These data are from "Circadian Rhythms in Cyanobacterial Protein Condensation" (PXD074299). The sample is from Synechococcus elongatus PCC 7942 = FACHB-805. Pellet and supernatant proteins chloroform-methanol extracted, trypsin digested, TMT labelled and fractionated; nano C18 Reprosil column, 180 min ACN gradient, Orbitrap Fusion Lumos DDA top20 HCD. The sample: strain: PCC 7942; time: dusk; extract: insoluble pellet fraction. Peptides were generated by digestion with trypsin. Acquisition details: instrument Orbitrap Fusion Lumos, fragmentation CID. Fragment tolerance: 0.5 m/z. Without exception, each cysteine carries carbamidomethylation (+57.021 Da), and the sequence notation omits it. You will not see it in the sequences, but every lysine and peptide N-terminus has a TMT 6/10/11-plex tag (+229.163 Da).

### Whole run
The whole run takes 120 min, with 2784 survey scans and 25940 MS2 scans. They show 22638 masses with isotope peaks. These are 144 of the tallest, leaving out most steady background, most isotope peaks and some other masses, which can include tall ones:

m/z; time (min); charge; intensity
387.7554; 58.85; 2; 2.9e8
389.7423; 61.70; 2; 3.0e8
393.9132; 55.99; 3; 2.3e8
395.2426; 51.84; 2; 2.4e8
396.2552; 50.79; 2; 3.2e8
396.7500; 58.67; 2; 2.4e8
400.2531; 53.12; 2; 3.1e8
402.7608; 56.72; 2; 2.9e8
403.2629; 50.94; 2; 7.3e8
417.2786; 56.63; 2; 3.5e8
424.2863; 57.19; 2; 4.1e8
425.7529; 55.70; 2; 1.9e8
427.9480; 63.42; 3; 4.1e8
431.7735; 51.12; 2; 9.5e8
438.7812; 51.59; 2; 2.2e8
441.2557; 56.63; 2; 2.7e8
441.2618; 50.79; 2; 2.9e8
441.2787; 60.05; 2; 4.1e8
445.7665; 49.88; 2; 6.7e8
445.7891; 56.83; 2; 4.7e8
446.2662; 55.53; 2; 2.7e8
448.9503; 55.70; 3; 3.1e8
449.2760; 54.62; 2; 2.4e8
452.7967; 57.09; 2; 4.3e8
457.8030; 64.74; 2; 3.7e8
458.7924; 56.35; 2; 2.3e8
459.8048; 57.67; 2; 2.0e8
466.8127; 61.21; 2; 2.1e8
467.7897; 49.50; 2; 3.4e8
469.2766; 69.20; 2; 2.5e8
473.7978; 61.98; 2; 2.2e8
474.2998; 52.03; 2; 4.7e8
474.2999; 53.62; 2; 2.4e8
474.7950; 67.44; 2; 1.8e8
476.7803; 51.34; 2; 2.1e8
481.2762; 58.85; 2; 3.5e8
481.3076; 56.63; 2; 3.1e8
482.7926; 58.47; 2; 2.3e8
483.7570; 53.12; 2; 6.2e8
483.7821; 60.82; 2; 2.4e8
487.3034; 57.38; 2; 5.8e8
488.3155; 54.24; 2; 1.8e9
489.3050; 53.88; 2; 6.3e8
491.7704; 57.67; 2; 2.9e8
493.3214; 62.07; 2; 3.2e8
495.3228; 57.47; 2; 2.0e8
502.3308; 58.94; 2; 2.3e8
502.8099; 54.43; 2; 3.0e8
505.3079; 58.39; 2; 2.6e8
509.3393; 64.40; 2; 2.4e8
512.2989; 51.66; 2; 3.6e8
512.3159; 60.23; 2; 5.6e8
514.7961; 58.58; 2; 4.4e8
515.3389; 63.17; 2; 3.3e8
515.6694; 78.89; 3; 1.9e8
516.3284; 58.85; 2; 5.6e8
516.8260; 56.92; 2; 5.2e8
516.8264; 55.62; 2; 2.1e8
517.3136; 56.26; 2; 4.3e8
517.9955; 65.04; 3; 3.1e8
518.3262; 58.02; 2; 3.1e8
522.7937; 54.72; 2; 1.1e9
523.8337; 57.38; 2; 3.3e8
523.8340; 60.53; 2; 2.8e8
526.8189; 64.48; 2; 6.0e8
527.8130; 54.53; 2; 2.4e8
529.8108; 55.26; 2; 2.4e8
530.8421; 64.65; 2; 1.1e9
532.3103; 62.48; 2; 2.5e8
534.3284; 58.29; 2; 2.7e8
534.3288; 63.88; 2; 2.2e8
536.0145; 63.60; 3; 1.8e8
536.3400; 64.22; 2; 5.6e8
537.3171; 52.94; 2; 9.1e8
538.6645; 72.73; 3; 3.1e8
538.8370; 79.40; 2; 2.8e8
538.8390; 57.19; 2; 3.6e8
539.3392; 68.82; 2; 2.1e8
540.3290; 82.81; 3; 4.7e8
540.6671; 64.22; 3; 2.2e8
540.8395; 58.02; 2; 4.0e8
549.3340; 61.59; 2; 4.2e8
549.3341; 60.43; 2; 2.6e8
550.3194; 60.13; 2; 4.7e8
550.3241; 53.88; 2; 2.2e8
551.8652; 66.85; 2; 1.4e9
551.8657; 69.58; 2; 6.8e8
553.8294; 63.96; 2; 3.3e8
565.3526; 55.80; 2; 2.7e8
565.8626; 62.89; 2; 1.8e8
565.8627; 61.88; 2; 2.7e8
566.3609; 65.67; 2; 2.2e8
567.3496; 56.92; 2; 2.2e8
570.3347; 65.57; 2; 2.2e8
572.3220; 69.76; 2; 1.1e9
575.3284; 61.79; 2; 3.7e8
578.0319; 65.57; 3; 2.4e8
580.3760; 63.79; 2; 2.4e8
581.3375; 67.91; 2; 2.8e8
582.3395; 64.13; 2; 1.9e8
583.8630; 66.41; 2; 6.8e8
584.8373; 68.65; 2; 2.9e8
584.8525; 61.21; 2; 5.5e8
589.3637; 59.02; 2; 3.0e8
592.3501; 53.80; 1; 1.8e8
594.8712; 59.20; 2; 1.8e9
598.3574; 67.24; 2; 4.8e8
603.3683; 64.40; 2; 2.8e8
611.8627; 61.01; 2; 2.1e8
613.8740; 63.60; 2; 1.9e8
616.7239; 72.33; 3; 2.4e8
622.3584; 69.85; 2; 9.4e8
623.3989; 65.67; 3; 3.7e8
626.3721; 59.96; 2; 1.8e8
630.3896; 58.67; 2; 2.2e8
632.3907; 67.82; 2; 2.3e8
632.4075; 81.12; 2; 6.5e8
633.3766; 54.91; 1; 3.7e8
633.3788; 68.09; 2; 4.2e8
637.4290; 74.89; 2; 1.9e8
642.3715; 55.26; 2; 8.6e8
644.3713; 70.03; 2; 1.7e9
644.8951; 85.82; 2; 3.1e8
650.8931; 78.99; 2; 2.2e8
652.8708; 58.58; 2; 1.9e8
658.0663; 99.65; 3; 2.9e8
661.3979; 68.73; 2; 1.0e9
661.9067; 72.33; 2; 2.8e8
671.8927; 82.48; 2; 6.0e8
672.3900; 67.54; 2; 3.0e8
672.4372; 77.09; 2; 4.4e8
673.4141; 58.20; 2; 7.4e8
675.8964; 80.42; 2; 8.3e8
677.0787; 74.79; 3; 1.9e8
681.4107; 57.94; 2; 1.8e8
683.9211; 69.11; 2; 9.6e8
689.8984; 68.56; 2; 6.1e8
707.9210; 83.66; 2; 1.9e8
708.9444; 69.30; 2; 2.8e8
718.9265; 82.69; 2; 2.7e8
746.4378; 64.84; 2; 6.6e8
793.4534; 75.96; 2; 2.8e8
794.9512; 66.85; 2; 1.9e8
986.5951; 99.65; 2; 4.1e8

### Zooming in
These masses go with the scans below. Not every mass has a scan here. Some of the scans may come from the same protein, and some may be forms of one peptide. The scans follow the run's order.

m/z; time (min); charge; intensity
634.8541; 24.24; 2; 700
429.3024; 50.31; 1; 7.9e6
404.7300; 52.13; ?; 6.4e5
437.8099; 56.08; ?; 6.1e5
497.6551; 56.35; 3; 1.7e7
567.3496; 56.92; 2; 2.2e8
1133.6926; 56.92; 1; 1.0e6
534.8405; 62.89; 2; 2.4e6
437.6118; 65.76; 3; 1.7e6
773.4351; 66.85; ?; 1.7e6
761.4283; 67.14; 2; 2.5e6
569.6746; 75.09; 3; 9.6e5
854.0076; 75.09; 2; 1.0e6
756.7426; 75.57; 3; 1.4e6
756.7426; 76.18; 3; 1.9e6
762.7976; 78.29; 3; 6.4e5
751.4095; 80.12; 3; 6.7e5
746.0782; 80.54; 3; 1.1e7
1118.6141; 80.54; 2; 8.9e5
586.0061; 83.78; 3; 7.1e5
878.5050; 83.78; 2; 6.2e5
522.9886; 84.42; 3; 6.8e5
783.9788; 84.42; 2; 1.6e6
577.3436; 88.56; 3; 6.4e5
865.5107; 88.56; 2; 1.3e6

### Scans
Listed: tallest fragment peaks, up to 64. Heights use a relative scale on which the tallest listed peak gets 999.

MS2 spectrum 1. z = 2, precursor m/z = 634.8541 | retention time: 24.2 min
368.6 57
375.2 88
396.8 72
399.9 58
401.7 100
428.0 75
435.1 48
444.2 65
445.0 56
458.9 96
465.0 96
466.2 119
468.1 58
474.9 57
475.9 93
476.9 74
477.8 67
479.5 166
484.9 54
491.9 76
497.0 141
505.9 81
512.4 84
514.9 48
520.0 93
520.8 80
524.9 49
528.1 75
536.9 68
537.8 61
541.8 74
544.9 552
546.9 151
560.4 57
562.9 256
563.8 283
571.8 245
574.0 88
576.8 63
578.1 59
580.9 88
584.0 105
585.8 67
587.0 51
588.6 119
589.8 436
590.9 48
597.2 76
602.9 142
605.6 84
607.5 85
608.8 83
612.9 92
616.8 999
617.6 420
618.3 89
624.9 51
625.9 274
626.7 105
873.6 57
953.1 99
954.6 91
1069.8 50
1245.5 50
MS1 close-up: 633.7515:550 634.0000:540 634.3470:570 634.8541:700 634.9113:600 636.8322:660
Ranking: none found

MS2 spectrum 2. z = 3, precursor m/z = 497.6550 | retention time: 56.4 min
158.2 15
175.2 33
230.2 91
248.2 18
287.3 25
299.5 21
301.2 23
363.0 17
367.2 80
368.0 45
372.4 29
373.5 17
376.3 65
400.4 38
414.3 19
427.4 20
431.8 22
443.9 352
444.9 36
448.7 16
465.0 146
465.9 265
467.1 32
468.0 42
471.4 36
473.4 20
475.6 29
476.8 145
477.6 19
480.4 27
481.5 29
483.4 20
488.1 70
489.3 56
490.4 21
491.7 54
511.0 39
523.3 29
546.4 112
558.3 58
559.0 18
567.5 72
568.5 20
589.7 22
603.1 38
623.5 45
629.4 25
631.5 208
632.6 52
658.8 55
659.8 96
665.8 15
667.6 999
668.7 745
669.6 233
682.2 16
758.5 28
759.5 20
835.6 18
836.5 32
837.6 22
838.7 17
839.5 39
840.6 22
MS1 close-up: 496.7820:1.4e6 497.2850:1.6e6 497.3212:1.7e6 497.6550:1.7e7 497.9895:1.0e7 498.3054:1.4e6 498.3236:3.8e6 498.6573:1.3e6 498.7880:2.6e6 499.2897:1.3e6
Ranking:
1) GIASAEKK, 90%
From: Elongation factor Ts (tsf, Q31K58)
Explained peaks:
158.2 15 unknown
175.2 33 unknown
230.2 91 unknown
248.2 18 unknown
287.3 25 b_1
299.5 21 unknown
301.2 23 unknown
363.0 17 unknown
367.2 80 y_2^2+
368.0 45 unknown
372.4 29 a_2
373.5 17 unknown
376.3 65 y_1
400.4 38 b_2
414.3 19 unknown
427.4 20 unknown
431.8 22 unknown
443.9 352 unknown
444.9 36 unknown
448.7 16 unknown
465.0 146 unknown
465.9 265 unknown
467.1 32 unknown
468.0 42 unknown
471.4 36 b_3
473.4 20 unknown
475.6 29 unknown
476.8 145 unknown
477.6 19 unknown
480.4 27 unknown
481.5 29 unknown
483.4 20 unknown
488.1 70 unknown
489.3 56 unknown
490.4 21 unknown
491.7 54 unknown
511.0 39 y_5^2+
523.3 29 unknown
546.4 112 y_6^2+
558.3 58 unknown
559.0 18 unknown
567.5 72 unknown
568.5 20 unknown
589.7 22 unknown
603.1 38 y_7^2+
623.5 45 unknown
629.4 25 b_5
631.5 208 unknown
632.6 52 unknown
658.8 55 unknown
659.8 96 unknown
665.8 15 unknown
667.6 999 unknown
668.7 745 unknown
669.6 233 unknown
682.2 16 unknown
758.5 28 b_6
759.5 20 unknown
835.6 18 unknown
836.5 32 unknown
837.6 22 unknown
838.7 17 unknown
839.5 39 unknown
840.6 22 unknown

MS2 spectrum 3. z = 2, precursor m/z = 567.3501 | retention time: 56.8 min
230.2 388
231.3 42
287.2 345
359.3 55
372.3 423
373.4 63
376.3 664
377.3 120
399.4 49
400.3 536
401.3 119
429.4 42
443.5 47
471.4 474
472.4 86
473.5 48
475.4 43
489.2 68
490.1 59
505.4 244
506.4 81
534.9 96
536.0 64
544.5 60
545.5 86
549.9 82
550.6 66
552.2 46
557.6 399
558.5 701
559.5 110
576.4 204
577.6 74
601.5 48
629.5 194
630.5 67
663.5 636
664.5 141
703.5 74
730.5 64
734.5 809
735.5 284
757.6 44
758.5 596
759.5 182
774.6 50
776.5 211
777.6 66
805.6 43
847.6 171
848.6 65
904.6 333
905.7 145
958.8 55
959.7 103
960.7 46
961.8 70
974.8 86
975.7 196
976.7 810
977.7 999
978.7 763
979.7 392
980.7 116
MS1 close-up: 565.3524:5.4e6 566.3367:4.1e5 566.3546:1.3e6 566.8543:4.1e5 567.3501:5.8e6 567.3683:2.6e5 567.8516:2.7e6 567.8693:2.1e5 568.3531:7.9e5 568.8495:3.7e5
Compared with scan 2, the neutral mass is about 357.26 Da lighter. The peaks in common include that scan's b_1, b_2, b_3, b_5, b_6 and y_1.
Ranking:
1) GIASAEK, 99%
From: Elongation factor Ts (tsf, Q31K58)
Explained peaks:
230.2 388 unknown
231.3 42 unknown
287.2 345 b_1
359.3 55 y_1-17
372.3 423 a_2
373.4 63 unknown
376.3 664 y_1
377.3 120 y_1 iso1
399.4 49 unknown
400.3 536 b_2
401.3 119 b_2 iso1
429.4 42 unknown
443.5 47 a_3
471.4 474 b_3
472.4 86 b_3 iso1
473.5 48 unknown
475.4 43 unknown
489.2 68 unknown
490.1 59 unknown
505.4 244 y_2
506.4 81 y_2 iso1
534.9 96 unknown
536.0 64 unknown
544.5 60 unknown
545.5 86 unknown
549.9 82 unknown
550.6 66 unknown
552.2 46 unknown
557.6 399 unknown
558.5 701 unknown
559.5 110 unknown
576.4 204 y_3
577.6 74 y_3 iso1
601.5 48 a_5
629.5 194 b_5
630.5 67 b_5 iso1
663.5 636 y_4
664.5 141 y_4 iso1
703.5 74 unknown
730.5 64 a_6
734.5 809 y_5
735.5 284 y_5 iso1
757.6 44 unknown
758.5 596 b_6
759.5 182 b_6 iso1
774.6 50 unknown
776.5 211 unknown
777.6 66 unknown
805.6 43 unknown
847.6 171 y_6
848.6 65 y_6 iso1
904.6 333 unknown
905.7 145 unknown
958.8 55 unknown
959.7 103 unknown
960.7 46 unknown
961.8 70 unknown
974.8 86 unknown
975.7 196 unknown
976.7 810 unknown
977.7 999 unknown
978.7 763 unknown
979.7 392 unknown
980.7 116 unknown

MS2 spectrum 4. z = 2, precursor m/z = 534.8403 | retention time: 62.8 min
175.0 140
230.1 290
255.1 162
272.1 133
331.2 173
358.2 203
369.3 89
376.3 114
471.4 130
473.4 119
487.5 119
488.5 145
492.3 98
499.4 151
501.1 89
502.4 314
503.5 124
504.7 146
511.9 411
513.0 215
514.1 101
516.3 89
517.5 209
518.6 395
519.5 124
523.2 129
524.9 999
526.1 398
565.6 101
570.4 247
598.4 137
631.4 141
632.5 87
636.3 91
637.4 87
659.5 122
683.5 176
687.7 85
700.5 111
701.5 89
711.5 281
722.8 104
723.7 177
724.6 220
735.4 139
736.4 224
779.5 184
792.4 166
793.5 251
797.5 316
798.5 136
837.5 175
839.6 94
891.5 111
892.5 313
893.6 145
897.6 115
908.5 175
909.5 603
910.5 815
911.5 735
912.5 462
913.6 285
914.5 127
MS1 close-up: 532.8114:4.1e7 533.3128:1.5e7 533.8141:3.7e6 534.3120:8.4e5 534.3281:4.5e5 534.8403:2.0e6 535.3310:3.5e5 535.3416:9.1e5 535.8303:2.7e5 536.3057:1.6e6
Ranking:
1) QLVLNPR, 99%
From: Chaperone protein dnaK3 (dnaK3, P50022) (or a close relative)
Explained peaks:
175.0 140 y_1
230.1 290 unknown
255.1 162 unknown
272.1 133 y_2
331.2 173 unknown
358.2 203 b_1
369.3 89 unknown
376.3 114 unknown
471.4 130 b_2
473.4 119 unknown
487.5 119 unknown
488.5 145 unknown
492.3 98 unknown
499.4 151 y_4
501.1 89 unknown
502.4 314 unknown
503.5 124 unknown
504.7 146 unknown
511.9 411 unknown
513.0 215 unknown
514.1 101 unknown
516.3 89 unknown
517.5 209 unknown
518.6 395 unknown
519.5 124 unknown
523.2 129 unknown
524.9 999 unknown
526.1 398 unknown
565.6 101 unknown
570.4 247 b_3
598.4 137 y_5
631.4 141 unknown
632.5 87 unknown
636.3 91 unknown
637.4 87 unknown
659.5 122 unknown
683.5 176 b_4
687.7 85 unknown
700.5 111 unknown
701.5 89 unknown
711.5 281 y_6
722.8 104 unknown
723.7 177 unknown
724.6 220 unknown
735.4 139 unknown
736.4 224 unknown
779.5 184 b_5-18
792.4 166 unknown
793.5 251 unknown
797.5 316 b_5
798.5 136 b_5 iso1
837.5 175 unknown
839.6 94 unknown
891.5 111 unknown
892.5 313 unknown
893.6 145 unknown
897.6 115 unknown
908.5 175 unknown
909.5 603 unknown
910.5 815 unknown
911.5 735 unknown
912.5 462 unknown
913.6 285 unknown
914.5 127 unknown

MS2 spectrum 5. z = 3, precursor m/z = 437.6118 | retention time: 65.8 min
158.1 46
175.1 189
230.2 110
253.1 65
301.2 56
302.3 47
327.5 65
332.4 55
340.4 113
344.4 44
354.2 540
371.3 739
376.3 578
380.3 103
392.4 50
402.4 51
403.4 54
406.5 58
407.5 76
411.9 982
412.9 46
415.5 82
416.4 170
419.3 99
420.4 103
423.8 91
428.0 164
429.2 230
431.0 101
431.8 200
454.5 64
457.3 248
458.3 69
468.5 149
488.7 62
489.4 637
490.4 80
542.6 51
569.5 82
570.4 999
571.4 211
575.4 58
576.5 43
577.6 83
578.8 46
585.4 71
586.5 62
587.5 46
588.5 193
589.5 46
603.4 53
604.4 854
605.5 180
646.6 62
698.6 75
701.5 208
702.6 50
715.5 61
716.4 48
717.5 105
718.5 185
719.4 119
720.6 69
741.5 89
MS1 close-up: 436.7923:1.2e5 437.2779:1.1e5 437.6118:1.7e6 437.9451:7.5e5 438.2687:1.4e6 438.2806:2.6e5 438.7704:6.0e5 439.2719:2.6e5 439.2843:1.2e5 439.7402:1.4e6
Ranking:
1) NLIHDLK, 99%
From: N-acetyltransferase domain-containing protein (Synpcc7942_0055, Q31S82)
Explained peaks:
158.1 46 unknown
175.1 189 unknown
230.2 110 unknown
253.1 65 unknown
301.2 56 unknown
302.3 47 unknown
327.5 65 unknown
332.4 55 unknown
340.4 113 unknown
344.4 44 b_1
354.2 540 b_4^2+
371.3 739 y_4^2+
376.3 578 y_1
380.3 103 unknown
392.4 50 unknown
402.4 51 unknown
403.4 54 unknown
406.5 58 unknown
407.5 76 unknown
411.9 982 b_5^2+
412.9 46 unknown
415.5 82 unknown
416.4 170 unknown
419.3 99 unknown
420.4 103 unknown
423.8 91 unknown
428.0 164 y_5^2+
429.2 230 a_2
431.0 101 unknown
431.8 200 parent-18^3+
454.5 64 unknown
457.3 248 b_2
458.3 69 b_2 iso1
468.5 149 b_6^2+
488.7 62 unknown
489.4 637 y_2
490.4 80 y_2 iso1
542.6 51 unknown
569.5 82 unknown
570.4 999 b_3
571.4 211 b_3 iso1
575.4 58 unknown
576.5 43 unknown
577.6 83 unknown
578.8 46 unknown
585.4 71 unknown
586.5 62 unknown
587.5 46 unknown
588.5 193 unknown
589.5 46 unknown
603.4 53 unknown
604.4 854 y_3
605.5 180 y_3 iso1
646.6 62 unknown
698.6 75 unknown
701.5 208 unknown
702.6 50 unknown
715.5 61 unknown
716.4 48 unknown
717.5 105 unknown
718.5 185 unknown
719.4 119 unknown
720.6 69 unknown
741.5 89 y_4

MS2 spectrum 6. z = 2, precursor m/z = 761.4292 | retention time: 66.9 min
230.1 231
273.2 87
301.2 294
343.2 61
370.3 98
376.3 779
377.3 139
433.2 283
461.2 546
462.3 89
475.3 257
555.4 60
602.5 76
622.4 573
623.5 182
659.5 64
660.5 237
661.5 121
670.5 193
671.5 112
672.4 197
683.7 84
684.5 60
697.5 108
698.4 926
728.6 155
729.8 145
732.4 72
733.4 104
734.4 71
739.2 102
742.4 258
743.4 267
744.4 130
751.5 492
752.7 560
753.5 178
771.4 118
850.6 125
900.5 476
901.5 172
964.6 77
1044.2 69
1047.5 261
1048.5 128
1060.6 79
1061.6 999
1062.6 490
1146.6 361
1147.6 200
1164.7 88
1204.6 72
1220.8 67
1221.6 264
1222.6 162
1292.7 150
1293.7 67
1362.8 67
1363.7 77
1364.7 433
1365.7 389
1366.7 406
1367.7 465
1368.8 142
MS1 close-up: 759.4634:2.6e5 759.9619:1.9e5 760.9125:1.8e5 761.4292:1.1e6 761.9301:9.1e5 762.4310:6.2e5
Ranking:
1) ACPNVEFVK, 99%
From: Elongation factor Ts (tsf, Q31K58)
Explained peaks:
230.1 231 unknown
273.2 87 a_1
301.2 294 b_1
343.2 61 unknown
370.3 98 unknown
376.3 779 y_1
377.3 139 y_1 iso1
433.2 283 a_2
461.2 546 b_2
462.3 89 b_2 iso1
475.3 257 y_2
555.4 60 unknown
602.5 76 y_8-18^2+
622.4 573 y_3
623.5 182 y_3 iso1
659.5 64 unknown
660.5 237 unknown
661.5 121 unknown
670.5 193 unknown
671.5 112 unknown
672.4 197 b_4
683.7 84 unknown
684.5 60 unknown
697.5 108 unknown
698.4 926 unknown
728.6 155 unknown
729.8 145 unknown
732.4 72 unknown
733.4 104 y_4-18
734.4 71 unknown
739.2 102 unknown
742.4 258 unknown
743.4 267 a_5
744.4 130 unknown
751.5 492 y_4
752.7 560 parent-18^2+
753.5 178 unknown
771.4 118 b_5
850.6 125 y_5
900.5 476 b_6
901.5 172 b_6 iso1
964.6 77 y_6
1044.2 69 unknown
1047.5 261 b_7
1048.5 128 b_7 iso1
1060.6 79 unknown
1061.6 999 y_7
1062.6 490 y_7 iso1
1146.6 361 b_8
1147.6 200 b_8 iso1
1164.7 88 unknown
1204.6 72 y_8-17
1220.8 67 unknown
1221.6 264 y_8
1222.6 162 y_8 iso1
1292.7 150 unknown
1293.7 67 unknown
1362.8 67 unknown
1363.7 77 unknown
1364.7 433 unknown
1365.7 389 unknown
1366.7 406 unknown
1367.7 465 unknown
1368.8 142 unknown

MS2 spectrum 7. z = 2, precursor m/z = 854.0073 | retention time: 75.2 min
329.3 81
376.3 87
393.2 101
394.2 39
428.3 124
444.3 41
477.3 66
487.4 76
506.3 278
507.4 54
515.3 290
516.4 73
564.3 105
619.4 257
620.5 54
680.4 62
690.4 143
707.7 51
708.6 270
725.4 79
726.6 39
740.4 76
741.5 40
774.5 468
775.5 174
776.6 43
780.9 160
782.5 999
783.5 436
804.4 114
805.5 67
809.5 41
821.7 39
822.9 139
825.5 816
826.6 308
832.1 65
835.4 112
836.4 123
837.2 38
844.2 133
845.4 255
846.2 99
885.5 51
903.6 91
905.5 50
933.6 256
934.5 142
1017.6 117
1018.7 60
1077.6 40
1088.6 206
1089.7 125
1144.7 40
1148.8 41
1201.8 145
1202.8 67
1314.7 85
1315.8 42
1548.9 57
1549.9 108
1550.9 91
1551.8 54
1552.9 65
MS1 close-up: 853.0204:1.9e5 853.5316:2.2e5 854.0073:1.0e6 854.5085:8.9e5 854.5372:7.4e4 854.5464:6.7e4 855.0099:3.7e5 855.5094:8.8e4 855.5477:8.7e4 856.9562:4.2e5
Ranking:
1) YLLANEPLSTK, 99%
From: Multicomponent Na+:H+ antiporter subunit B (Synpcc7942_1468, Q31N71)
Explained peaks:
329.3 81 unknown
376.3 87 y_1
393.2 101 b_1
394.2 39 unknown
428.3 124 unknown
444.3 41 unknown
477.3 66 y_2
487.4 76 unknown
506.3 278 b_2
507.4 54 b_2 iso1
515.3 290 unknown
516.4 73 unknown
564.3 105 y_3
619.4 257 b_3
620.5 54 b_3 iso1
680.4 62 unknown
690.4 143 b_4
707.7 51 unknown
708.6 270 unknown
725.4 79 unknown
726.6 39 unknown
740.4 76 unknown
741.5 40 unknown
774.5 468 y_5
775.5 174 y_5 iso1
776.6 43 unknown
780.9 160 unknown
782.5 999 unknown
783.5 436 unknown
804.4 114 b_5
805.5 67 b_5 iso1
809.5 41 unknown
821.7 39 unknown
822.9 139 unknown
825.5 816 unknown
826.6 308 unknown
832.1 65 unknown
835.4 112 unknown
836.4 123 unknown
837.2 38 unknown
844.2 133 unknown
845.4 255 unknown
846.2 99 unknown
885.5 51 y_6-18
903.6 91 y_6
905.5 50 a_6
933.6 256 b_6
934.5 142 b_6 iso1
1017.6 117 y_7
1018.7 60 y_7 iso1
1077.6 40 unknown
1088.6 206 y_8
1089.7 125 y_8 iso1
1144.7 40 unknown
1148.8 41 unknown
1201.8 145 y_9
1202.8 67 y_9 iso1
1314.7 85 y_10 or b_10-17
1315.8 42 unknown
1548.9 57 unknown
1549.9 108 unknown
1550.9 91 unknown
1551.8 54 unknown
1552.9 65 unknown

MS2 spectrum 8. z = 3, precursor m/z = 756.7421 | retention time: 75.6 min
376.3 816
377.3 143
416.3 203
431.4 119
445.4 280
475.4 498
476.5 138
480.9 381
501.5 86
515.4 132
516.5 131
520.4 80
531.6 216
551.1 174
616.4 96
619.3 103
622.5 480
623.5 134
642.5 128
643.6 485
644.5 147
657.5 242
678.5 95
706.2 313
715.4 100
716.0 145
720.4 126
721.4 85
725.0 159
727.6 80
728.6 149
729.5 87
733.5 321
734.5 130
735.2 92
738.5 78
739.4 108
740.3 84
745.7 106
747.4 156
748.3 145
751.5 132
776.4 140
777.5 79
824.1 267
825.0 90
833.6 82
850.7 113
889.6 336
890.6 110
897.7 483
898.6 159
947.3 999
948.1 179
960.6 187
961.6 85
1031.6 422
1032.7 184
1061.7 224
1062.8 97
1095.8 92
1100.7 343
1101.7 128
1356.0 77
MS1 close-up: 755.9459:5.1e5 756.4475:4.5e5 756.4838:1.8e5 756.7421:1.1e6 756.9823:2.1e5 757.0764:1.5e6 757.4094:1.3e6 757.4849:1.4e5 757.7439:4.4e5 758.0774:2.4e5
Compared with scan 6, this peptide measures about 746.36 Da heavier. The peaks in common include scan 6's y_1, y_2, y_3, y_4 and y_5.
Ranking:
1) SIAM[Oxidation]QIAACP[Oxidation]NVEFVK, 70%
2) other, 30%
From: Elongation factor Ts (tsf, Q31K58), if the peptide is right
Explained peaks:
376.3 816 y_1
377.3 143 y_1 iso1
416.3 203 unknown
431.4 119 unknown
445.4 280 unknown
475.4 498 y_2
476.5 138 y_2 iso1
480.9 381 b_7^2+
501.5 86 b_3
515.4 132 unknown
516.5 131 unknown
520.4 80 unknown
531.6 216 unknown
551.1 174 unknown
616.4 96 unknown
619.3 103 y_8^2+
622.5 480 y_3
623.5 134 y_3 iso1
642.5 128 unknown
643.6 485 unknown
644.5 147 unknown
657.5 242 unknown
678.5 95 unknown
706.2 313 unknown
715.4 100 unknown
716.0 145 unknown
720.4 126 unknown
721.4 85 unknown
725.0 159 unknown
727.6 80 unknown
728.6 149 unknown
729.5 87 unknown
733.5 321 y_4-18
734.5 130 unknown
735.2 92 unknown
738.5 78 unknown
739.4 108 unknown
740.3 84 unknown
745.7 106 unknown
747.4 156 unknown
748.3 145 unknown
751.5 132 y_4
776.4 140 b_5
777.5 79 b_5 iso1
824.1 267 b_13^2+
825.0 90 unknown
833.6 82 unknown
850.7 113 y_5
889.6 336 b_6
890.6 110 b_6 iso1
897.7 483 b_14^2+
898.6 159 unknown
947.3 999 b_15^2+
948.1 179 unknown
960.6 187 b_7
961.6 85 b_7 iso1
1031.6 422 b_8
1032.7 184 b_8 iso1
1061.7 224 unknown
1062.8 97 unknown
1095.8 92 unknown
1100.7 343 unknown
1101.7 128 unknown
1356.0 77 unknown

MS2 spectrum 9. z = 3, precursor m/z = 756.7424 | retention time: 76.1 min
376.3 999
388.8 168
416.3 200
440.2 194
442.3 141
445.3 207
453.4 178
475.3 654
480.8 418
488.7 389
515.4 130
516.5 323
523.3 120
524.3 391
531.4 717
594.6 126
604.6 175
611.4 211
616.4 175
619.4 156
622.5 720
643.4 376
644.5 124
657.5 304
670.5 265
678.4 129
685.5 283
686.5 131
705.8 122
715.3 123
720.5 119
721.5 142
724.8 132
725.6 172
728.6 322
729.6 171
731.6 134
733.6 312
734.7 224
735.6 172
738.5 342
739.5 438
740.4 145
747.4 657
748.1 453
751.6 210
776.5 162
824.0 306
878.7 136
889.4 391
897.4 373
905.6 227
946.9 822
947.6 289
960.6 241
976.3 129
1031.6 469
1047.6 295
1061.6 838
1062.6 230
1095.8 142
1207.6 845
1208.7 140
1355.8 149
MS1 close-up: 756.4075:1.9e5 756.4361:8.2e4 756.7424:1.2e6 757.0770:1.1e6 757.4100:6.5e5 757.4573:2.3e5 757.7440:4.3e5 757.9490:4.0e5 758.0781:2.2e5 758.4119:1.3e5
Ranking: unknown

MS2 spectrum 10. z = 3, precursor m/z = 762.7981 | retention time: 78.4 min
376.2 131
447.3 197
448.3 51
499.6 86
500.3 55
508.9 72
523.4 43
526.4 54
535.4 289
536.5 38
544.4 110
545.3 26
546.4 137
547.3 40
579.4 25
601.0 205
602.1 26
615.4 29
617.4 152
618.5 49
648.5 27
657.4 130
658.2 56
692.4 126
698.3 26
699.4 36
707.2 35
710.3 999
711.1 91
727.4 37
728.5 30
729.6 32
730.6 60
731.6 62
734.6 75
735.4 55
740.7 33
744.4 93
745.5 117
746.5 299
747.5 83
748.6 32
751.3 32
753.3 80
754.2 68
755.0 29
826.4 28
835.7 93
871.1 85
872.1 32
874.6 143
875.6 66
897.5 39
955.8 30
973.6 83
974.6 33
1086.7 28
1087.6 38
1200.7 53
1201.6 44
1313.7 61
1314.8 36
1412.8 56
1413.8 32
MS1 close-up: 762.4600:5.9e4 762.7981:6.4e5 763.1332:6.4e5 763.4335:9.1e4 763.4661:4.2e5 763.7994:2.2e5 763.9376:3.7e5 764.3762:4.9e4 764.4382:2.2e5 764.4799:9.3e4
Ranking: unidentified

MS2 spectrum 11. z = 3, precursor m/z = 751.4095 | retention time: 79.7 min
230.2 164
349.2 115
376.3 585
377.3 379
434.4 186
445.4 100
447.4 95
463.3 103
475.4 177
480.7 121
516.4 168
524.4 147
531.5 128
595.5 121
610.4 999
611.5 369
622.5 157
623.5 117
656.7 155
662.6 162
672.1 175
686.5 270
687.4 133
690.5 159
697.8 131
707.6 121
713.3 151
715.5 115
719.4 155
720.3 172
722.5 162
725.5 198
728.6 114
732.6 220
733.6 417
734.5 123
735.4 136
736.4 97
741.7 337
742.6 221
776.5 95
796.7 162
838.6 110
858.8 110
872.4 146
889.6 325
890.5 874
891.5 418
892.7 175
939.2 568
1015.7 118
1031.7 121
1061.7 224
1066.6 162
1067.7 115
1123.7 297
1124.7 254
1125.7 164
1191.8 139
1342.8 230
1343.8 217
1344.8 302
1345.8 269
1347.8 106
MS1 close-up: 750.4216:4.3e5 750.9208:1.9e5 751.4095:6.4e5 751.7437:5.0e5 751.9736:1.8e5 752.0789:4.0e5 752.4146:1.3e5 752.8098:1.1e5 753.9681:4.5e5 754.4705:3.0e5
Relative to scan 6, the neutral mass is about 730.36 Da heavier. The peaks in common include scan 6's y_1, y_2, y_3 and y_7. Moved by the same mass: scan 6's b_1 to 1031.7 (b_8 here), b_2 to 1191.8 (b_9 here).
Ranking:
1) SIAM[Oxidation]QIAACPNVEFVK, 90%
From: Elongation factor Ts (tsf, Q31K58)
Explained peaks:
230.2 164 unknown
349.2 115 unknown
376.3 585 y_1
377.3 379 unknown
434.4 186 unknown
445.4 100 unknown
447.4 95 unknown
463.3 103 unknown
475.4 177 y_2
480.7 121 unknown
516.4 168 b_8^2+
524.4 147 unknown
531.5 128 y_7^2+
595.5 121 unknown
610.4 999 unknown
611.5 369 unknown
622.5 157 y_3
623.5 117 unknown
656.7 155 unknown
662.6 162 unknown
672.1 175 unknown
686.5 270 unknown
687.4 133 unknown
690.5 159 unknown
697.8 131 unknown
707.6 121 unknown
713.3 151 unknown
715.5 115 unknown
719.4 155 unknown
720.3 172 unknown
722.5 162 unknown
725.5 198 unknown
728.6 114 unknown
732.6 220 unknown
733.6 417 unknown
734.5 123 unknown
735.4 136 unknown
736.4 97 unknown
741.7 337 unknown
742.6 221 unknown
776.5 95 b_5
796.7 162 unknown
838.6 110 unknown
858.8 110 unknown
872.4 146 unknown
889.6 325 b_6 or b_14^2+
890.5 874 unknown
891.5 418 unknown
892.7 175 unknown
939.2 568 b_15^2+
1015.7 118 unknown
1031.7 121 b_8
1061.7 224 y_7
1066.6 162 unknown
1067.7 115 unknown
1123.7 297 unknown
1124.7 254 unknown
1125.7 164 unknown
1191.8 139 b_9
1342.8 230 unknown
1343.8 217 unknown
1344.8 302 unknown
1345.8 269 unknown
1347.8 106 unknown

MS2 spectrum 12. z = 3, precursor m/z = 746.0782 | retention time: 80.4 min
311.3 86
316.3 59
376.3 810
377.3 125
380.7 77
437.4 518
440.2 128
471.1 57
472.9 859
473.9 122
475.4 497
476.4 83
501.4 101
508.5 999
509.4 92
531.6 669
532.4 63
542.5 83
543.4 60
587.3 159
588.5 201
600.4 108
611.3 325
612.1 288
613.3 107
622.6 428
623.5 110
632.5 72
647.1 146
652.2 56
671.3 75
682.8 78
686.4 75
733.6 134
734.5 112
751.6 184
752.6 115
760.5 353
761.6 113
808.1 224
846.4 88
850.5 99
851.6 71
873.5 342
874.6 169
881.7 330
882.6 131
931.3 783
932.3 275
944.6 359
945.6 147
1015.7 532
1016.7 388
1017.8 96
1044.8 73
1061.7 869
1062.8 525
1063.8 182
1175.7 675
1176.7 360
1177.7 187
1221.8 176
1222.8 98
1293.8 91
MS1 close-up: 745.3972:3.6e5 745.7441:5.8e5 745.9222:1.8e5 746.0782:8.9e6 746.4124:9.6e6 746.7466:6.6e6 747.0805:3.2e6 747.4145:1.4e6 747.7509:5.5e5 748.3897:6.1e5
Compared with scan 11, the neutral mass is about 15.99 Da lighter. Recurring here: that scan's y_1, y_2, y_3, y_7 and y_7^2+. Shifted by that mass, divided by the ion's charge: scan 11's b_5 to 760.5, b_8 to 1015.7, b_8^2+ to 508.5, b_9 to 1175.7, b_15^2+ to 931.3.
Ranking:
1) SIAMQIAACPNVEFVK, 99%
From: Elongation factor Ts (tsf, Q31K58)
Explained peaks:
311.3 86 unknown
316.3 59 unknown
376.3 810 y_1
377.3 125 y_1 iso1
380.7 77 unknown
437.4 518 unknown
440.2 128 unknown
471.1 57 unknown
472.9 859 unknown
473.9 122 unknown
475.4 497 y_2
476.4 83 y_2 iso1
501.4 101 b_3
508.5 999 b_8^2+
509.4 92 unknown
531.6 669 y_7^2+
532.4 63 unknown
542.5 83 unknown
543.4 60 unknown
587.3 159 unknown
588.5 201 b_9^2+
600.4 108 unknown
611.3 325 y_8^2+
612.1 288 unknown
613.3 107 unknown
622.6 428 y_3
623.5 110 y_3 iso1
632.5 72 b_4
647.1 146 y_9^2+
652.2 56 unknown
671.3 75 unknown
682.8 78 y_10^2+
686.4 75 unknown
733.6 134 y_4-18
734.5 112 unknown
751.6 184 y_4
752.6 115 y_4 iso1
760.5 353 b_5
761.6 113 b_5 iso1
808.1 224 b_13^2+
846.4 88 unknown
850.5 99 y_5
851.6 71 unknown
873.5 342 b_6
874.6 169 b_6 iso1
881.7 330 b_14^2+
882.6 131 unknown
931.3 783 b_15^2+
932.3 275 unknown
944.6 359 b_7
945.6 147 b_7 iso1
1015.7 532 b_8
1016.7 388 b_8 iso1
1017.8 96 unknown
1044.8 73 y_7-17
1061.7 869 y_7
1062.8 525 y_7 iso1
1063.8 182 unknown
1175.7 675 b_9
1176.7 360 b_9 iso1
1177.7 187 unknown
1221.8 176 y_8
1222.8 98 y_8 iso1
1293.8 91 unknown

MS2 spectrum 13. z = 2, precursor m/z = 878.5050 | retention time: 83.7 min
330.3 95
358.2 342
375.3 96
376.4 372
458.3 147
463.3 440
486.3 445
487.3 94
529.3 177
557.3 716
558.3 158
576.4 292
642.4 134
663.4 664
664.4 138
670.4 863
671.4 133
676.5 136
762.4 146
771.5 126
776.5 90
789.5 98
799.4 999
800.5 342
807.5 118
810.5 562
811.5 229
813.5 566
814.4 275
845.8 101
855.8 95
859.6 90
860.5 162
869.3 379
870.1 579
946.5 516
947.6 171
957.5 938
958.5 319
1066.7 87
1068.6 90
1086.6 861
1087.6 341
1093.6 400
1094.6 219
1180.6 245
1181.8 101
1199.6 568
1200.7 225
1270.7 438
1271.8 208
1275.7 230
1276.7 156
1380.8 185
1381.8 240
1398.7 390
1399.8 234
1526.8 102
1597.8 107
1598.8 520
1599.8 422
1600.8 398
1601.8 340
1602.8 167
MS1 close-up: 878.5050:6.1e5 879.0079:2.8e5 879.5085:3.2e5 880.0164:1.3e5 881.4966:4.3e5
Ranking:
1) QQAIEFFSLSK, 99%
From: Aminotransferase (Synpcc7942_1794, Q31M95)
Explained peaks:
330.3 95 a_1
358.2 342 b_1
375.3 96 unknown
376.4 372 y_1
458.3 147 a_2
463.3 440 y_2
486.3 445 b_2
487.3 94 b_2 iso1
529.3 177 a_3
557.3 716 b_3
558.3 158 unknown
576.4 292 y_3
642.4 134 a_4
663.4 664 y_4
664.4 138 y_4 iso1
670.4 863 b_4
671.4 133 b_4 iso1
676.5 136 unknown
762.4 146 unknown
771.5 126 a_5
776.5 90 unknown
789.5 98 unknown
799.4 999 b_5
800.5 342 b_5 iso1
807.5 118 unknown
810.5 562 y_5
811.5 229 y_5 iso1
813.5 566 unknown
814.4 275 unknown
845.8 101 unknown
855.8 95 unknown
859.6 90 unknown
860.5 162 unknown
869.3 379 parent-18^2+
870.1 579 unknown
946.5 516 b_6
947.6 171 b_6 iso1
957.5 938 y_6
958.5 319 y_6 iso1
1066.7 87 unknown
1068.6 90 y_7-18
1086.6 861 y_7
1087.6 341 y_7 iso1
1093.6 400 b_7
1094.6 219 b_7 iso1
1180.6 245 b_8
1181.8 101 unknown
1199.6 568 y_8
1200.7 225 y_8 iso1
1270.7 438 y_9
1271.8 208 y_9 iso1
1275.7 230 b_9-18
1276.7 156 b_9-18 iso1
1380.8 185 b_10
1381.8 240 y_10-17
1398.7 390 y_10
1399.8 234 y_10 iso1
1526.8 102 unknown
1597.8 107 unknown
1598.8 520 unknown
1599.8 422 unknown
1600.8 398 unknown
1601.8 340 unknown
1602.8 167 unknown

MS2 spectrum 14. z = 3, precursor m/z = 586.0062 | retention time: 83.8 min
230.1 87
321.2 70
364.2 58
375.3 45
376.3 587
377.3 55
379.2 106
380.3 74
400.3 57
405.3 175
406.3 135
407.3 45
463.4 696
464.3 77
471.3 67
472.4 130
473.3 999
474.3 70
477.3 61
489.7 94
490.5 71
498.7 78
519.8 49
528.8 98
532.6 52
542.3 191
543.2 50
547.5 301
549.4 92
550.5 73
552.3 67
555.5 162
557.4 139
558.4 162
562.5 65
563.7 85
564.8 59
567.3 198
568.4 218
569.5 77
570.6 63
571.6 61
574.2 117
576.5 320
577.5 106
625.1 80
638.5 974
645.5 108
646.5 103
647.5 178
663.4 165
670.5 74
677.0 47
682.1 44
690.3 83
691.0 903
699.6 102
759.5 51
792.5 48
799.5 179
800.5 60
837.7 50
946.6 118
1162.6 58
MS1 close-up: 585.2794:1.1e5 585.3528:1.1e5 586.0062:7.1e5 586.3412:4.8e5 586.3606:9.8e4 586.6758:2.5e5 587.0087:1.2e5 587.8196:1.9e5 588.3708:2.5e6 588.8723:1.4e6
Same neutral mass as scan 13, in a different charge state and at about the same time. Shared peaks include scan 13's b_3, b_4, b_5, b_6, y_1, y_2, y_3 and y_4.
Ranking:
1) QQAIEFFSLSK, 99%
From: Aminotransferase (Synpcc7942_1794, Q31M95)
Explained peaks:
230.1 87 unknown
321.2 70 unknown
364.2 58 unknown
375.3 45 unknown
376.3 587 y_1
377.3 55 y_1 iso1
379.2 106 unknown
380.3 74 unknown
400.3 57 b_5^2+
405.3 175 unknown
406.3 135 unknown
407.3 45 unknown
463.4 696 y_2
464.3 77 y_2 iso1
471.3 67 unknown
472.4 130 unknown
473.3 999 b_6^2+
474.3 70 unknown
477.3 61 unknown
489.7 94 unknown
490.5 71 unknown
498.7 78 unknown
519.8 49 unknown
528.8 98 unknown
532.6 52 unknown
542.3 191 unknown
543.2 50 unknown
547.5 301 b_7^2+
549.4 92 unknown
550.5 73 unknown
552.3 67 unknown
555.5 162 unknown
557.4 139 b_3
558.4 162 y_3-18
562.5 65 unknown
563.7 85 unknown
564.8 59 unknown
567.3 198 unknown
568.4 218 unknown
569.5 77 unknown
570.6 63 unknown
571.6 61 unknown
574.2 117 unknown
576.5 320 y_3
577.5 106 y_3 iso1
625.1 80 unknown
638.5 974 b_9-18^2+
645.5 108 y_4-18
646.5 103 unknown
647.5 178 b_9^2+
663.4 165 y_4
670.5 74 b_4
677.0 47 unknown
682.1 44 b_10-18^2+
690.3 83 unknown
691.0 903 b_10^2+
699.6 102 unknown
759.5 51 unknown
792.5 48 y_5-18
799.5 179 b_5
800.5 60 b_5 iso1
837.7 50 unknown
946.6 118 b_6
1162.6 58 unknown

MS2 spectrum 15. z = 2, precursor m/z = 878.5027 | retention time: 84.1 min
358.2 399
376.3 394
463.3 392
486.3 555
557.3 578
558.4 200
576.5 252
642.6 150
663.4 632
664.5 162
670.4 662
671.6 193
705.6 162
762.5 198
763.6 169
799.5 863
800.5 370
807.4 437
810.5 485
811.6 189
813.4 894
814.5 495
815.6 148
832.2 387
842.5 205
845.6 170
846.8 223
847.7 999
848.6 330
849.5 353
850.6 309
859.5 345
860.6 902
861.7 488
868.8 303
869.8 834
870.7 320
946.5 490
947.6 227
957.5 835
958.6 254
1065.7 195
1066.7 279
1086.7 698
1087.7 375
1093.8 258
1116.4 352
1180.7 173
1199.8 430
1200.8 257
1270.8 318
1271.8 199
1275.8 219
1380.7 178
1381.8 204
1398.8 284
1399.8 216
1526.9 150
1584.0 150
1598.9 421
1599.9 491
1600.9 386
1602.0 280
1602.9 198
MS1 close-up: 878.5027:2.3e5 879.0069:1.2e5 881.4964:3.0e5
The same precursor as scan 13 and at about the same time. Recurring here: that scan's y_3, y_4, y_5, y_6, y_7, y_8, y_9 and y_10.
Ranking:
1) QQAIEFFSLSK, 99%
From: Aminotransferase (Synpcc7942_1794, Q31M95)
Explained peaks:
358.2 399 b_1
376.3 394 y_1
463.3 392 y_2
486.3 555 b_2
557.3 578 b_3
558.4 200 unknown
576.5 252 y_3
642.6 150 unknown
663.4 632 y_4
664.5 162 y_4 iso1
670.4 662 b_4
671.6 193 b_4 iso1
705.6 162 unknown
762.5 198 unknown
763.6 169 unknown
799.5 863 b_5
800.5 370 b_5 iso1
807.4 437 unknown
810.5 485 y_5
811.6 189 y_5 iso1
813.4 894 unknown
814.5 495 unknown
815.6 148 unknown
832.2 387 unknown
842.5 205 unknown
845.6 170 unknown
846.8 223 unknown
847.7 999 unknown
848.6 330 unknown
849.5 353 unknown
850.6 309 unknown
859.5 345 unknown
860.6 902 unknown
861.7 488 unknown
868.8 303 unknown
869.8 834 parent-18^2+
870.7 320 unknown
946.5 490 b_6
947.6 227 b_6 iso1
957.5 835 y_6
958.6 254 y_6 iso1
1065.7 195 unknown
1066.7 279 unknown
1086.7 698 y_7
1087.7 375 y_7 iso1
1093.8 258 unknown
1116.4 352 unknown
1180.7 173 b_8
1199.8 430 y_8
1200.8 257 y_8 iso1
1270.8 318 y_9
1271.8 199 y_9 iso1
1275.8 219 unknown
1380.7 178 b_10
1381.8 204 y_10-17
1398.8 284 y_10
1399.8 216 y_10 iso1
1526.9 150 unknown
1584.0 150 unknown
1598.9 421 unknown
1599.9 491 unknown
1600.9 386 unknown
1602.0 280 unknown
1602.9 198 unknown

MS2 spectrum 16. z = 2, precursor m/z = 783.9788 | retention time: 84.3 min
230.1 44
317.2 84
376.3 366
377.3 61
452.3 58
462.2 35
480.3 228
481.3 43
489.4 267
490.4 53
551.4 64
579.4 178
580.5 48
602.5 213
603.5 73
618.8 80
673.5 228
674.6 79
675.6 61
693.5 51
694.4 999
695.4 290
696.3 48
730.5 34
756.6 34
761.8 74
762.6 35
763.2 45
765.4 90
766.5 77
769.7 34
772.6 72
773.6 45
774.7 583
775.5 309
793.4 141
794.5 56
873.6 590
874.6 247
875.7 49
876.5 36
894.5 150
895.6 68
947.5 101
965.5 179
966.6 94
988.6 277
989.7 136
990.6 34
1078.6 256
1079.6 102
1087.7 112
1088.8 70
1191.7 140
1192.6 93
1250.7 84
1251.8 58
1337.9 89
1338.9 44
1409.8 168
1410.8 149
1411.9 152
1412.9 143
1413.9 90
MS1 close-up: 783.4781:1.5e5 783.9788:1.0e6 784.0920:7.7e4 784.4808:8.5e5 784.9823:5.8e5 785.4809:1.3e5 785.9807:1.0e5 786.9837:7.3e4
Ranking:
1) SYVDVTALLK, 99%
From: Extracellular solute-binding protein, family 3 (Synpcc7942_0076, Q31S61)
Explained peaks:
230.1 44 unknown
317.2 84 b_1
376.3 366 y_1
377.3 61 y_1 iso1
452.3 58 a_2
462.2 35 b_2-18
480.3 228 b_2
481.3 43 b_2 iso1
489.4 267 y_2
490.4 53 y_2 iso1
551.4 64 a_3
579.4 178 b_3
580.5 48 b_3 iso1
602.5 213 y_3
603.5 73 y_3 iso1
618.8 80 unknown
673.5 228 y_4
674.6 79 y_4 iso1
675.6 61 unknown
693.5 51 unknown
694.4 999 b_4
695.4 290 b_4 iso1
696.3 48 unknown
730.5 34 unknown
756.6 34 y_5-18
761.8 74 unknown
762.6 35 unknown
763.2 45 unknown
765.4 90 a_5
766.5 77 unknown
769.7 34 unknown
772.6 72 unknown
773.6 45 unknown
774.7 583 y_5
775.5 309 unknown
793.4 141 b_5
794.5 56 b_5 iso1
873.6 590 y_6
874.6 247 y_6 iso1
875.7 49 unknown
876.5 36 unknown
894.5 150 b_6
895.6 68 b_6 iso1
947.5 101 b_7-18
965.5 179 b_7
966.6 94 b_7 iso1
988.6 277 y_7
989.7 136 y_7 iso1
990.6 34 unknown
1078.6 256 b_8
1079.6 102 b_8 iso1
1087.7 112 y_8
1088.8 70 y_8 iso1
1191.7 140 b_9
1192.6 93 b_9 iso1
1250.7 84 y_9
1251.8 58 y_9 iso1
1337.9 89 unknown
1338.9 44 unknown
1409.8 168 unknown
1410.8 149 unknown
1411.9 152 unknown
1412.9 143 unknown
1413.9 90 unknown

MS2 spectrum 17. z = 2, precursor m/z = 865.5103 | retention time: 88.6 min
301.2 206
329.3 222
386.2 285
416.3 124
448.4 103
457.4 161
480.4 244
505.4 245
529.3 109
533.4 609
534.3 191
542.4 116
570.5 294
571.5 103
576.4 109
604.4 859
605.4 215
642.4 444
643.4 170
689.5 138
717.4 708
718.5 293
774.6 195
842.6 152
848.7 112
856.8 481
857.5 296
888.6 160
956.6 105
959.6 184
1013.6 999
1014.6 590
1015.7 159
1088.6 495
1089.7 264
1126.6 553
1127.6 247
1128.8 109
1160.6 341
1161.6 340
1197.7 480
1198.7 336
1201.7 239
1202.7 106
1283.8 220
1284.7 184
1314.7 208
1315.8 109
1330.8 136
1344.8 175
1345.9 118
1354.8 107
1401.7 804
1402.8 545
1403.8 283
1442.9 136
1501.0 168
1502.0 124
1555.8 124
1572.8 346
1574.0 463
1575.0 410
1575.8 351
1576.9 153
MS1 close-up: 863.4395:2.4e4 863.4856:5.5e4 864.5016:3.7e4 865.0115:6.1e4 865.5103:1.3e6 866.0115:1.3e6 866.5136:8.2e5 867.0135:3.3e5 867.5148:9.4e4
Ranking:
1) VGFAIGNAELIGALR, 99%
From: Aminotransferase (Synpcc7942_1794, Q31M95)
Explained peaks:
301.2 206 a_1
329.3 222 b_1
386.2 285 b_2
416.3 124 y_4
448.4 103 unknown
457.4 161 unknown
480.4 244 unknown
505.4 245 a_3
529.3 109 y_5
533.4 609 b_3
534.3 191 b_3 iso1
542.4 116 unknown
570.5 294 unknown
571.5 103 unknown
576.4 109 a_4
604.4 859 b_4
605.4 215 b_4 iso1
642.4 444 y_6
643.4 170 y_6 iso1
689.5 138 a_5
717.4 708 b_5
718.5 293 b_5 iso1
774.6 195 b_6
842.6 152 y_8
848.7 112 unknown
856.8 481 parent-18^2+
857.5 296 unknown
888.6 160 b_7
956.6 105 y_9
959.6 184 b_8
1013.6 999 y_10
1014.6 590 y_10 iso1
1015.7 159 unknown
1088.6 495 b_9
1089.7 264 b_9 iso1
1126.6 553 y_11
1127.6 247 y_11 iso1
1128.8 109 unknown
1160.6 341 unknown
1161.6 340 unknown
1197.7 480 y_12
1198.7 336 y_12 iso1
1201.7 239 b_10
1202.7 106 b_10 iso1
1283.8 220 unknown
1284.7 184 unknown
1314.7 208 b_11
1315.8 109 b_11 iso1
1330.8 136 unknown
1344.8 175 y_13
1345.9 118 y_13 iso1
1354.8 107 b_12-17
1401.7 804 y_14
1402.8 545 y_14 iso1
1403.8 283 unknown
1442.9 136 b_13
1501.0 168 unknown
1502.0 124 unknown
1555.8 124 b_14
1572.8 346 unknown
1574.0 463 unknown
1575.0 410 unknown
1575.8 351 unknown
1576.9 153 unknown

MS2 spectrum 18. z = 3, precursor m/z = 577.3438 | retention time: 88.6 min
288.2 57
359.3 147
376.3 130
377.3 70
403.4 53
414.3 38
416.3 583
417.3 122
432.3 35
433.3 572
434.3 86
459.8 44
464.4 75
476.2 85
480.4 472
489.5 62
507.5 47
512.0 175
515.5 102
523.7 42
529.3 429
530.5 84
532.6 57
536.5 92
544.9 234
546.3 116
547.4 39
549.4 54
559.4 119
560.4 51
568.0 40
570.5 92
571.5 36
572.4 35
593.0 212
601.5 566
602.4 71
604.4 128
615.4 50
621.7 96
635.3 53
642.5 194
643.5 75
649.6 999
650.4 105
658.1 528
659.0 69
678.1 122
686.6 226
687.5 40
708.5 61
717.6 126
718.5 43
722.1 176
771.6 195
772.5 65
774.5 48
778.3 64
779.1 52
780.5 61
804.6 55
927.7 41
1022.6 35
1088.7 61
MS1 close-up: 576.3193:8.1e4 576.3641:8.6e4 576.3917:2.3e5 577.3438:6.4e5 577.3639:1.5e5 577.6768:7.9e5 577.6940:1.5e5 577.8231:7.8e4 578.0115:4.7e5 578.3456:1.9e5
Same neutral mass as scan 17, in a different charge state and at about the same time. Shared peaks include scan 17's b_4, b_5, b_6, b_9, y_4, y_5 and y_6.
Ranking:
1) VGFAIGNAELIGALR, 99%
From: Aminotransferase (Synpcc7942_1794, Q31M95)
Explained peaks:
288.2 57 y_2
359.3 147 y_3
376.3 130 unknown
377.3 70 unknown
403.4 53 unknown
414.3 38 unknown
416.3 583 y_4
417.3 122 y_4 iso1
432.3 35 unknown
433.3 572 unknown
434.3 86 unknown
459.8 44 unknown
464.4 75 unknown
476.2 85 unknown
480.4 472 b_8^2+
489.5 62 unknown
507.5 47 y_10^2+
512.0 175 unknown
515.5 102 unknown
523.7 42 unknown
529.3 429 y_5
530.5 84 y_5 iso1
532.6 57 unknown
536.5 92 unknown
544.9 234 b_9^2+
546.3 116 unknown
547.4 39 unknown
549.4 54 unknown
559.4 119 unknown
560.4 51 unknown
568.0 40 unknown
570.5 92 unknown
571.5 36 unknown
572.4 35 unknown
593.0 212 unknown
601.5 566 b_10^2+
602.4 71 unknown
604.4 128 b_4
615.4 50 unknown
621.7 96 unknown
635.3 53 unknown
642.5 194 y_6
643.5 75 y_6 iso1
649.6 999 unknown
650.4 105 unknown
658.1 528 b_11^2+
659.0 69 unknown
678.1 122 unknown
686.6 226 b_12^2+
687.5 40 unknown
708.5 61 unknown
717.6 126 b_5
718.5 43 b_5 iso1
722.1 176 b_13^2+
771.6 195 y_7
772.5 65 y_7 iso1
774.5 48 b_6
778.3 64 unknown
779.1 52 unknown
780.5 61 unknown
804.6 55 unknown
927.7 41 unknown
1022.6 35 unknown
1088.7 61 b_9

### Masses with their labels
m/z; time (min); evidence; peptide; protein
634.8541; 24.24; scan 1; not assigned; -
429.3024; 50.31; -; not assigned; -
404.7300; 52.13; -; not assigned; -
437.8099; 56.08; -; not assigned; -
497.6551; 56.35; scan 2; GIASAEKK; tsf
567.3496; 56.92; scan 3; GIASAEK; tsf
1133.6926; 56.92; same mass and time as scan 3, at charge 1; GIASAEK; tsf
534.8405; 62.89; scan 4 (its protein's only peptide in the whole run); QLVLNPR; dnaK3 (or a close relative) (rests on one peptide)
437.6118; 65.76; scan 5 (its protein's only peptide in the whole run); NLIHDLK; N-acetyltransferase domain-containing protein (Q31S82) (rests on one peptide)
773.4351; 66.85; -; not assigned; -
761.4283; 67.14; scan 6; ACPNVEFVK; tsf
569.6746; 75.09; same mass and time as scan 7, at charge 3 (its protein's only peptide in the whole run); YLLANEPLSTK; Multicomponent Na+:H+ antiporter subunit B (Q31N71) (rests on one peptide)
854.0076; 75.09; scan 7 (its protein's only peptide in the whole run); YLLANEPLSTK; Multicomponent Na+:H+ antiporter subunit B (Q31N71) (rests on one peptide)
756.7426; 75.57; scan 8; SIAM[Oxidation]QIAACP[Oxidation]NVEFVK (uncertain); tsf, if the peptide is right
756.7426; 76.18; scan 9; not assigned; -
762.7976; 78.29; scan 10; not assigned; -
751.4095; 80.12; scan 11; SIAM[Oxidation]QIAACPNVEFVK; tsf
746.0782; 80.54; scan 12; SIAMQIAACPNVEFVK; tsf
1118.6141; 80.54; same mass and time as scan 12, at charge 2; SIAMQIAACPNVEFVK; tsf
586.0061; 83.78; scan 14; QQAIEFFSLSK; Aminotransferase (Q31M95)
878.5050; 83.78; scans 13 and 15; QQAIEFFSLSK; Aminotransferase (Q31M95)
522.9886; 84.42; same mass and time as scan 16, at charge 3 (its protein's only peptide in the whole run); SYVDVTALLK; Extracellular solute-binding protein, family 3 (Q31S61) (rests on one peptide)
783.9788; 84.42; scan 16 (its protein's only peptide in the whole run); SYVDVTALLK; Extracellular solute-binding protein, family 3 (Q31S61) (rests on one peptide)
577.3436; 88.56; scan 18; VGFAIGNAELIGALR; Aminotransferase (Q31M95)
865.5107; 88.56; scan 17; VGFAIGNAELIGALR; Aminotransferase (Q31M95)

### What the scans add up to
- Scans 2, 3, 6, 11 and 12: 4 peptides of Elongation factor Ts (tsf, Q31K58). These scans cover residues 45-52 and 97-112 of its 221 residues. Scan 8 may belong here too.
- Scans 13, 14, 15, 17 and 18: 2 peptides of Aminotransferase (Synpcc7942_1794, Q31M95). These scans cover residues 231-241 and 250-264 of its 392 residues.